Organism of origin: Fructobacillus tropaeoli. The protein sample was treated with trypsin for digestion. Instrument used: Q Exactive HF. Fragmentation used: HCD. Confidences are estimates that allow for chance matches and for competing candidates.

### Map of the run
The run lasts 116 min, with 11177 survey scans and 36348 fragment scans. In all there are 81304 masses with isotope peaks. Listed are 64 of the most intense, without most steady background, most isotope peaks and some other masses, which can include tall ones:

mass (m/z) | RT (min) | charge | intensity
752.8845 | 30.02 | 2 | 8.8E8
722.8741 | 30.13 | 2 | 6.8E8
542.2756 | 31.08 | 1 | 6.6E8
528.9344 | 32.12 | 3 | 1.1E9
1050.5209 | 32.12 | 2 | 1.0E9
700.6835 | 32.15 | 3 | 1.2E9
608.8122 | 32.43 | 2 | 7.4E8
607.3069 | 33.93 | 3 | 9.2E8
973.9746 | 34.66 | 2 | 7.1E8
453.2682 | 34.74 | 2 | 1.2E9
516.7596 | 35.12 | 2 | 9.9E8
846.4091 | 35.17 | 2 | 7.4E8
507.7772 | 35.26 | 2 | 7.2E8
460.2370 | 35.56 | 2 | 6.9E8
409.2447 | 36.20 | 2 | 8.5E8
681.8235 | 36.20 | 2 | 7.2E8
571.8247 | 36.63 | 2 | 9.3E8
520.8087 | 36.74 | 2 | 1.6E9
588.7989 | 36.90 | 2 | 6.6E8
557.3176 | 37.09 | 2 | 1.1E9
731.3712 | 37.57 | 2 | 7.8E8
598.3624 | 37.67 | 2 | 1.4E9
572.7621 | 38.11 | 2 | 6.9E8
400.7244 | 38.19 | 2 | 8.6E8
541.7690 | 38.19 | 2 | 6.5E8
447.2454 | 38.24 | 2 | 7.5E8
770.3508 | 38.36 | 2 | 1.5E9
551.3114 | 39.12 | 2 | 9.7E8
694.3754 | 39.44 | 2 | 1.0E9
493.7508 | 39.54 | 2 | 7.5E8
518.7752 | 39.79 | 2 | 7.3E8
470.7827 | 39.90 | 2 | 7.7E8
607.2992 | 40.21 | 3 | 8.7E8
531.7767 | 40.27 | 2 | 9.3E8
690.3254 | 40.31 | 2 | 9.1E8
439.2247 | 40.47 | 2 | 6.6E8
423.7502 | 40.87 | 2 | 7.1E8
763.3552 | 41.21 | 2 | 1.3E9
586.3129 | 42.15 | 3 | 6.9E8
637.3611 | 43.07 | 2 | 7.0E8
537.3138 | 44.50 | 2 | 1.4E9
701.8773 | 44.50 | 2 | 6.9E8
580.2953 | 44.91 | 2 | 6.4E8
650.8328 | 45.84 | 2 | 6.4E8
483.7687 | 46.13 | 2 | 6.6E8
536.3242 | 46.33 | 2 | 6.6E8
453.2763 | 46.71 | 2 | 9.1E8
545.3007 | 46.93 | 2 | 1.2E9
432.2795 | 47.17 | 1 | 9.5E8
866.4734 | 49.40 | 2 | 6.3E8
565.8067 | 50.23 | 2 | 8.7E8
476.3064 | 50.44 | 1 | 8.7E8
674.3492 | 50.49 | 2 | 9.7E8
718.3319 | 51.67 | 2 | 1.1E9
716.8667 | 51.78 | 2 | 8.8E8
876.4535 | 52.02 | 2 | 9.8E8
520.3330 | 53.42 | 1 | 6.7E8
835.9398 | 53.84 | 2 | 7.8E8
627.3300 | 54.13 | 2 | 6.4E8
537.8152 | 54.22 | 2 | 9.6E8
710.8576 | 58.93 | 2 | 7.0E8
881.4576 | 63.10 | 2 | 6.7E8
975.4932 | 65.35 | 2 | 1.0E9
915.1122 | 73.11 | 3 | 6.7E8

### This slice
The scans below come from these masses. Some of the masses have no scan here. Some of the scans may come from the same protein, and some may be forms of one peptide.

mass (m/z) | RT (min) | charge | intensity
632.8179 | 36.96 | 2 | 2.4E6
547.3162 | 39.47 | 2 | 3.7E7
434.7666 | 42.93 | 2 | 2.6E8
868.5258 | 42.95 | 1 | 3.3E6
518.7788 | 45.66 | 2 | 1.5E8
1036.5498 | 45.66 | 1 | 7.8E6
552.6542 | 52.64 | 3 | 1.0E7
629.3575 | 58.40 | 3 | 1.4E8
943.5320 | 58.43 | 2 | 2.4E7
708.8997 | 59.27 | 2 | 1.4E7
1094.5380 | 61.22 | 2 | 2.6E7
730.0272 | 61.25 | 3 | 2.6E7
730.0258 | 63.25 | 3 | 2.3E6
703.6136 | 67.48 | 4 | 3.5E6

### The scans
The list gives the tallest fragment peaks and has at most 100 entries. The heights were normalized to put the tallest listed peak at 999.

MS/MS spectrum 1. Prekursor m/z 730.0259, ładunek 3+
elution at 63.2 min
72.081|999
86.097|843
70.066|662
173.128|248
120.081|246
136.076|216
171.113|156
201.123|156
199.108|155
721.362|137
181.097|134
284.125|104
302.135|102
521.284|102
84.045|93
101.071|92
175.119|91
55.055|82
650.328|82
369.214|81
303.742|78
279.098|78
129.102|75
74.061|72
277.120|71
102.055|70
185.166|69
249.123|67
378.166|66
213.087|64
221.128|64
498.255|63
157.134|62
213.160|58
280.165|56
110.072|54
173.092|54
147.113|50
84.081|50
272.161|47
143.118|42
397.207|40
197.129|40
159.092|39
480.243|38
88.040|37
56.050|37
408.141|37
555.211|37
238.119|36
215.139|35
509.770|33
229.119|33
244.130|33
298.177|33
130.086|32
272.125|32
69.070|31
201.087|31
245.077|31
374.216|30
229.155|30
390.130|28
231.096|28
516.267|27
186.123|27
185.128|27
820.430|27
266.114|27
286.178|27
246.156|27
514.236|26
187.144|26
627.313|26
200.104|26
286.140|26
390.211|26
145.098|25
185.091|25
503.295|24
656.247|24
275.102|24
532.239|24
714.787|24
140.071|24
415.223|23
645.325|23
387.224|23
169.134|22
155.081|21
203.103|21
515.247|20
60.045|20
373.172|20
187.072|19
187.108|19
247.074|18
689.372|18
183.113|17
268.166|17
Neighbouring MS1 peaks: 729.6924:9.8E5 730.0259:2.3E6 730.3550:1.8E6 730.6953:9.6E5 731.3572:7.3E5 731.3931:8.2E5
Peptide matches:
#1 ETAITFEYDVPTVAEFQAR selected as M+1: probable
Peak assignments: {"72.08": "immonium V", "86.10": "immonium L/I", "70.07": "immonium P", "173.13": "internal-TV-CO", "120.08": "immonium F", "136.08": "immonium Y", "171.11": "internal-VA", "201.12": "internal-TV", "199.11": "internal-PT", "721.36": "y6", "181.10": "internal-PT-H2O", "284.13": "b3-H2O", "302.14": "b3", "521.28": "y4", "84.05": "immonium E-H2O", "101.07": "immonium Q", "175.12": "y1", "650.33": "y5", "369.21": "internal-PTVA", "279.10": "internal-YD", "74.06": "immonium T", "277.12": "internal-FE", "102.06": "a1", "249.12": "internal-TF", "378.17": "internal-TFE", "213.09": "b2-H2O", "221.13": "internal-TF-CO", "498.26": "b5-H2O", "157.13": "internal-AI-CO", "280.17": "internal-VPT-H2O", "173.09": "internal-TA", "272.16": "internal-TVA", "143.12": "internal-VA-CO", "397.21": "b4-H2O", "197.13": "internal-VP", "88.04": "immonium D", "408.14": "internal-EYD", "555.21": "internal-FEYD", "215.14": "internal-IT", "509.77": "y9²⁺", "298.18": "internal-VPT", "201.09": "internal-AE", "374.22": "y3", "390.13": "internal-EYD-H2O", "231.10": "b2", "516.27": "b5", "185.13": "internal-AI", "820.43": "y7", "286.18": "internal-TAI", "246.16": "y2", "187.14": "internal-IT-CO", "200.10": "internal-QA", "145.10": "internal-TA-CO", "415.22": "b4", "645.33": "b6-H2O", "387.22": "a4", "169.13": "internal-VP-CO", "155.08": "internal-TA-H2O", "203.10": "a2", "183.11": "internal-TV-H2O", "268.17": "internal-TAI-H2O"}

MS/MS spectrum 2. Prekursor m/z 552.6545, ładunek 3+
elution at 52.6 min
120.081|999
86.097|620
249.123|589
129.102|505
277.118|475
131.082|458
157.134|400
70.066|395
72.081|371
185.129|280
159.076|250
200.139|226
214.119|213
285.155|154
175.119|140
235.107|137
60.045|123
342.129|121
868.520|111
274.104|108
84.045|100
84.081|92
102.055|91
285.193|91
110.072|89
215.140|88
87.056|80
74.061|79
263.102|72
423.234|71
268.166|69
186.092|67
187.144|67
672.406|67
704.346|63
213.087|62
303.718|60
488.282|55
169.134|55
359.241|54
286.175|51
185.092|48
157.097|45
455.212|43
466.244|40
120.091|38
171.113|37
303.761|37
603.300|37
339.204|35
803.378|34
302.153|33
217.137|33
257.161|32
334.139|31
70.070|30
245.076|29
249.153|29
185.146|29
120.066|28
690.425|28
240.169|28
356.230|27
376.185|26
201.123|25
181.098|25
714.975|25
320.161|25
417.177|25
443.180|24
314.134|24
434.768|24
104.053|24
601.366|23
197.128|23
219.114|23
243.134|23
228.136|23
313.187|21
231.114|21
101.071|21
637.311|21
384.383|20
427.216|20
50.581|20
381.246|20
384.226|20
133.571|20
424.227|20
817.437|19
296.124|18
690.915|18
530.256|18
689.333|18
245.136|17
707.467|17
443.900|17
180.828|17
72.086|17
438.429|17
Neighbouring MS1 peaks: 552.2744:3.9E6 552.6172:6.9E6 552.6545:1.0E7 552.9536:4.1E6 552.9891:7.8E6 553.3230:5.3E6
Peptide matches:
#1 FEVGGVAKPVALEALR: uncertain
Peak assignments: {"120.08": "immonium F", "86.10": "immonium L/I", "249.12": "a2", "129.10": "internal-VG-CO", "277.12": "b2", "157.13": "internal-AL-CO", "70.07": "immonium P", "72.08": "immonium V", "185.13": "internal-AL", "200.14": "internal-AK", "214.12": "internal-VGG", "285.16": "internal-GGVA", "175.12": "y1", "868.52": "y8", "84.05": "immonium E-H2O", "84.08": "immonium K-NH3", "102.06": "immonium E", "215.14": "internal-LE-CO", "268.17": "internal-PVA", "672.41": "y6", "488.28": "y4", "169.13": "internal-PV-CO", "359.24": "y3", "157.10": "internal-VG", "171.11": "internal-VA", "690.43": "y14²⁺", "356.23": "internal-GVAK", "376.19": "b3", "434.77": "y8²⁺", "601.37": "y5", "197.13": "internal-PV", "243.13": "internal-LE", "228.14": "internal-GVA", "313.19": "internal-VGGV"}

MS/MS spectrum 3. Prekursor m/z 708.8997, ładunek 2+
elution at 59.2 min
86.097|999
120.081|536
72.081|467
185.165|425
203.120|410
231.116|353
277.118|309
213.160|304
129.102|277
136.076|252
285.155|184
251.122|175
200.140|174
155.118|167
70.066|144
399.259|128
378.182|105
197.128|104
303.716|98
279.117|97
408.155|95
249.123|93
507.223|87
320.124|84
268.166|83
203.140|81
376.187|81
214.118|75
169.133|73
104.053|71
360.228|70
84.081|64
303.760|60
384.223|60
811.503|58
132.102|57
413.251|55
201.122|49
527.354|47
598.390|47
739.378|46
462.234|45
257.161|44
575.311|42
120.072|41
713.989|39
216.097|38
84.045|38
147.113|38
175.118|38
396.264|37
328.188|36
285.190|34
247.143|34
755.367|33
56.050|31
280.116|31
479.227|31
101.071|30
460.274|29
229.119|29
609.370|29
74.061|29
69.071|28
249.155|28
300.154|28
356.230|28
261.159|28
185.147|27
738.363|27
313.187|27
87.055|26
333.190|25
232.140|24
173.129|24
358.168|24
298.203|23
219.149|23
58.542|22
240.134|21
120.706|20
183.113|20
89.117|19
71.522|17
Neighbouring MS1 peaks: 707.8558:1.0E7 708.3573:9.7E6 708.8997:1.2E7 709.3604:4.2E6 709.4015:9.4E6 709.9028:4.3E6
Peptide matches:
#1 VMFEVGGVAKPVAL: favoured
Peak assignments: {"86.10": "immonium L/I", "120.08": "immonium F", "72.08": "immonium V", "203.12": "a2", "231.12": "b2", "277.12": "internal-FE", "285.16": "internal-GGVA", "251.12": "internal-MF-CO", "200.14": "internal-AK", "70.07": "immonium P", "399.26": "y4", "378.18": "b3", "197.13": "internal-PV", "279.12": "internal-MF", "408.16": "internal-MFE", "249.12": "internal-FE-CO", "507.22": "b4", "268.17": "internal-PVA", "203.14": "y2", "376.19": "internal-FEV", "214.12": "internal-VGG", "169.13": "internal-PV-CO", "104.05": "immonium M", "84.08": "immonium K-NH3", "811.50": "y9", "132.10": "y1", "201.12": "internal-EV-CO", "527.35": "y5", "598.39": "y6", "84.05": "immonium E-H2O", "229.12": "internal-EV", "356.23": "internal-GVAK", "313.19": "internal-VGGV"}

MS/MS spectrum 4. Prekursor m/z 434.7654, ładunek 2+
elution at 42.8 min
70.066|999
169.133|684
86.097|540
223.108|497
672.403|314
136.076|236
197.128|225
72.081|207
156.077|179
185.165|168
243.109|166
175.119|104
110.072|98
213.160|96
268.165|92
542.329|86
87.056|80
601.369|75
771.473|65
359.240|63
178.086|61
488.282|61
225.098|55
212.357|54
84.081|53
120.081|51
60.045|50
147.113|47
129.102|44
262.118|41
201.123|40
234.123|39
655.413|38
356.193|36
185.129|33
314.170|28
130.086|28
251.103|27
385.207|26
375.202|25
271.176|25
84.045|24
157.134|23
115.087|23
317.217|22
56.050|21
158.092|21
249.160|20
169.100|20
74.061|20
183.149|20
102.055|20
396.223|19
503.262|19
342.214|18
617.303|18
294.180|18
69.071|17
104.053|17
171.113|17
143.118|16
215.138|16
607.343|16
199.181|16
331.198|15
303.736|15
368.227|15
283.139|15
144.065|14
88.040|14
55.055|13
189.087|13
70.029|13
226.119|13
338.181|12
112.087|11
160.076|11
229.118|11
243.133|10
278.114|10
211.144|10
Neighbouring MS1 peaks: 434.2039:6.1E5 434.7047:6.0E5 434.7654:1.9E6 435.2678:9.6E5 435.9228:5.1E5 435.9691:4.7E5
Peptide matches:
#1 PVALEALR: secure
Peak assignments: {"70.07": "immonium P", "169.13": "a2", "86.10": "immonium L/I", "672.40": "y6", "197.13": "b2", "72.08": "immonium V", "175.12": "y1", "268.17": "b3", "601.37": "y5", "771.47": "y7", "359.24": "y3", "488.28": "y4", "185.13": "internal-AL", "314.17": "internal-ALE", "385.21": "internal-ALEA", "271.18": "y2-NH3", "84.05": "immonium E-H2O", "157.13": "internal-AL-CO", "158.09": "y1-NH3", "102.06": "immonium E", "342.21": "y3-NH3", "171.11": "internal-VA", "143.12": "internal-VA-CO", "215.14": "internal-LE-CO", "112.09": "immonium R-NH3", "243.13": "internal-LE"}

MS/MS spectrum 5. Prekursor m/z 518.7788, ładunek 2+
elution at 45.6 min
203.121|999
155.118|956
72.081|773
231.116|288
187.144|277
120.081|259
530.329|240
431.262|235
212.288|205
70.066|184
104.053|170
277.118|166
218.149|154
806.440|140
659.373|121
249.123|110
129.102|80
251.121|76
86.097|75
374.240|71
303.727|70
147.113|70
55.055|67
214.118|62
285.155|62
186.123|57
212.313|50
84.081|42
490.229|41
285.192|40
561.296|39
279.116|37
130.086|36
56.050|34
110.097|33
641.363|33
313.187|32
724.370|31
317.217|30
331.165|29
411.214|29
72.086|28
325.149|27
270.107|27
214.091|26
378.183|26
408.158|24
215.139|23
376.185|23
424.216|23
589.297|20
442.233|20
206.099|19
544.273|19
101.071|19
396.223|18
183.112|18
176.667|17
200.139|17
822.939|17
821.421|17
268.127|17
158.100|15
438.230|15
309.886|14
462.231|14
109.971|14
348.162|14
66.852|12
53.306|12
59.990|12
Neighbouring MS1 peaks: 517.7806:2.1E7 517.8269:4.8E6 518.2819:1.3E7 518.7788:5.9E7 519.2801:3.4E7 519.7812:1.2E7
Peptide matches:
#1 VMFEVGGVAK: secure
Peak assignments: {"203.12": "a2", "72.08": "immonium V", "231.12": "b2", "120.08": "immonium F", "530.33": "y6", "431.26": "y5", "104.05": "immonium M", "277.12": "internal-FE", "218.15": "y2", "806.44": "y8", "659.37": "y7", "249.12": "internal-FE-CO", "129.10": "y1-H2O", "251.12": "internal-MF-CO", "374.24": "y4", "147.11": "y1", "214.12": "internal-VGG", "285.16": "internal-GGVA", "84.08": "immonium K-NH3", "279.12": "internal-MF", "130.09": "y1-NH3", "641.36": "y7-H2O", "313.19": "internal-VGGV", "317.22": "y3", "378.18": "b3", "408.16": "internal-MFE", "376.19": "internal-FEV", "200.14": "y2-H2O"}

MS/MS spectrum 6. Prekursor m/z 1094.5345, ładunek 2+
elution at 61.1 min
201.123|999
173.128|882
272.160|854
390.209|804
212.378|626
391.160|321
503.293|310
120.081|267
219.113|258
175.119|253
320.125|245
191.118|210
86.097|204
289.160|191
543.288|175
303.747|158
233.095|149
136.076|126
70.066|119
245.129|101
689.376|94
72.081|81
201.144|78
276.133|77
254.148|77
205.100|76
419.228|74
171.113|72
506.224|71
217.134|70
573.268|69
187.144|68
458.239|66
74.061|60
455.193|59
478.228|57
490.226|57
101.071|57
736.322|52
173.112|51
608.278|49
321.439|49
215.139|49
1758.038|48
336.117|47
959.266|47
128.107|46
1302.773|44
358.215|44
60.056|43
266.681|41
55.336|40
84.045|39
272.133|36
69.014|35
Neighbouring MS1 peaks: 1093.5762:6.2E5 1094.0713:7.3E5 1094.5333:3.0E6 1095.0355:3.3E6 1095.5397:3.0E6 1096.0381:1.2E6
Peptide matches:
#1 TVAFGDYGLQATTSSWITNR: probable
Peak assignments: {"201.12": "b2", "173.13": "a2", "272.16": "b3", "390.21": "y3", "391.16": "internal-AFGD", "503.29": "y4", "120.08": "immonium F", "219.11": "internal-AF", "175.12": "y1", "320.13": "internal-FGD", "191.12": "internal-AF-CO", "86.10": "immonium L/I", "289.16": "y2", "136.08": "immonium Y", "689.38": "y5", "72.08": "immonium V", "276.13": "internal-AFG", "254.15": "b3-H2O", "419.23": "b4", "171.11": "internal-VA", "573.27": "b6-H2O", "187.14": "internal-IT-CO", "458.24": "b5-H2O", "74.06": "a1", "101.07": "immonium Q", "736.32": "b7-H2O", "215.14": "internal-IT", "336.12": "internal-GDY", "84.05": "immonium Q-NH3", "272.13": "y2-NH3"}

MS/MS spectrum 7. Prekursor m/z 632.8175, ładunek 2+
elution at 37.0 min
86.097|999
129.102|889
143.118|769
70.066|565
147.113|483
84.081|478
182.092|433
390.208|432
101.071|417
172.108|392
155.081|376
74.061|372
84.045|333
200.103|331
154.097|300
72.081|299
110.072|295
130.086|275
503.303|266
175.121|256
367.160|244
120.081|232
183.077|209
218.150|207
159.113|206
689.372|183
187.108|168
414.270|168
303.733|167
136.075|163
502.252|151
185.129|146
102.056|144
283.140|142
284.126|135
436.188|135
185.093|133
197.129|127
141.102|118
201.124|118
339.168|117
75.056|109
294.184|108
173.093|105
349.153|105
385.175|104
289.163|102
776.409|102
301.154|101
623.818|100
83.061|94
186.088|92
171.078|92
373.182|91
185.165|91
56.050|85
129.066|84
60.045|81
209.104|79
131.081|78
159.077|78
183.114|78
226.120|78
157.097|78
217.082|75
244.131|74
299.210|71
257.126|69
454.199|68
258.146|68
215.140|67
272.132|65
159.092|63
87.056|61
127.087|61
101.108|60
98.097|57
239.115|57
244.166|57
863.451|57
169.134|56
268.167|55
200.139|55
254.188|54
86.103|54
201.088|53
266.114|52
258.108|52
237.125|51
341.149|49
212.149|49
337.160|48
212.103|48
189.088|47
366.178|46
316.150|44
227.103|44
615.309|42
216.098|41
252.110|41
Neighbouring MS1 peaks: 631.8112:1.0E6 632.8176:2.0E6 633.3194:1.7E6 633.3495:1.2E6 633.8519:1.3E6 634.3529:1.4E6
Against scan 6, this peptide measures about 923.43 Da lighter. Recurring here: scan 6's y1, y2, y3, y4 and y5.
Peptide matches:
#1 QATTSSWITNR: secure
Peak assignments: {"86.10": "immonium L/I", "182.09": "b2-H2O", "390.21": "y3", "101.07": "a1", "172.11": "a2", "74.06": "immonium T", "84.05": "immonium Q-NH3", "200.10": "b2", "503.30": "y4", "175.12": "y1", "183.08": "b2-NH3", "689.37": "y5", "283.14": "b3-H2O", "284.13": "b3-NH3", "385.18": "b4-NH3", "289.16": "y2", "776.41": "y6", "301.15": "b3", "623.82": "prec-H2O²⁺", "373.18": "y3-NH3", "60.05": "immonium S", "272.13": "y2-NH3", "159.09": "immonium W", "87.06": "immonium N", "863.45": "y7"}

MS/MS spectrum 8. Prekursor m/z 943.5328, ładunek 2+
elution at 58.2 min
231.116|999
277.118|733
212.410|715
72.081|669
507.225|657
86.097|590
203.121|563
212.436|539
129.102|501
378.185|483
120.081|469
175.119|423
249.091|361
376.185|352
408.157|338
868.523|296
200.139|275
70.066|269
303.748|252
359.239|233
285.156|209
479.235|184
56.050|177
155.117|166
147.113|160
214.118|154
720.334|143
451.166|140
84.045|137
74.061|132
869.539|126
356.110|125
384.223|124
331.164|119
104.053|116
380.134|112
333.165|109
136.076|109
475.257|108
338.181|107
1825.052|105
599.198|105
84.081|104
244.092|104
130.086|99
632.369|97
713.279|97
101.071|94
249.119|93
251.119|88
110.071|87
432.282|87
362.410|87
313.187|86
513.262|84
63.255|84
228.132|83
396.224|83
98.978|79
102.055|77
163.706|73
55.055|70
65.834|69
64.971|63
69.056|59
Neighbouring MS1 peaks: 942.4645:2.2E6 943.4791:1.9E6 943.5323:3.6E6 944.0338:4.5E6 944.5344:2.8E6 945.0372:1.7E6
Peptide matches:
#1 VMFEVGGVAKPVALEALR: probable
Peak assignments: {"231.12": "b2", "277.12": "internal-FE", "72.08": "immonium V", "507.23": "b4", "86.10": "immonium L/I", "203.12": "a2", "378.19": "b3", "120.08": "immonium F", "175.12": "y1", "376.19": "internal-FEV", "408.16": "internal-MFE", "868.52": "y8", "200.14": "internal-AK", "70.07": "immonium P", "359.24": "y3", "285.16": "internal-GGVA", "479.24": "a4", "214.12": "internal-VGG", "720.33": "b7", "84.05": "immonium E-H2O", "104.05": "immonium M", "84.08": "immonium K-NH3", "632.37": "y13-NH3²⁺", "313.19": "internal-VGGV", "228.13": "internal-GVA", "102.06": "immonium E"}

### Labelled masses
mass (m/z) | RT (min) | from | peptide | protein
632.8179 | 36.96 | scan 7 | QATTSSWITNR | rplP
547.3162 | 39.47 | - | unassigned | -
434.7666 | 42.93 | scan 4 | PVALEALR | rplP
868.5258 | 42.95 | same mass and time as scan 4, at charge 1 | PVALEALR | rplP
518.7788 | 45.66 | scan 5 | VMFEVGGVAK | rplP
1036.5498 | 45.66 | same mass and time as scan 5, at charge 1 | VMFEVGGVAK | rplP
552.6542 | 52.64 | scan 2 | FEVGGVAKPVALEALR (uncertain) | rplP, if the peptide is right
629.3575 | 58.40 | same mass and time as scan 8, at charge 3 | VMFEVGGVAKPVALEALR | rplP
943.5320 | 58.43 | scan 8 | VMFEVGGVAKPVALEALR | rplP
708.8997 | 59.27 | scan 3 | VMFEVGGVAKPVAL (uncertain) | rplP, if the peptide is right
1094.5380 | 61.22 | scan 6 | TVAFGDYGLQATTSSWITNR | rplP
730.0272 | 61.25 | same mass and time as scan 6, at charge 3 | TVAFGDYGLQATTSSWITNR | rplP
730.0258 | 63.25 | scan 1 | ETAITFEYDVPTVAEFQAR selected as M+1 | Acetyltransferase, GNAT family (A0A3F3H9F3)
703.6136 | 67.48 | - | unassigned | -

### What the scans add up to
- Scans 4, 5, 6, 7 and 8: 5 peptides of Large ribosomal subunit protein uL16 (rplP, A0A3F3H0A0). These scans cover residues 26-45 and 102-119 of its 137 residues. Scans 2 and 3 may belong here too.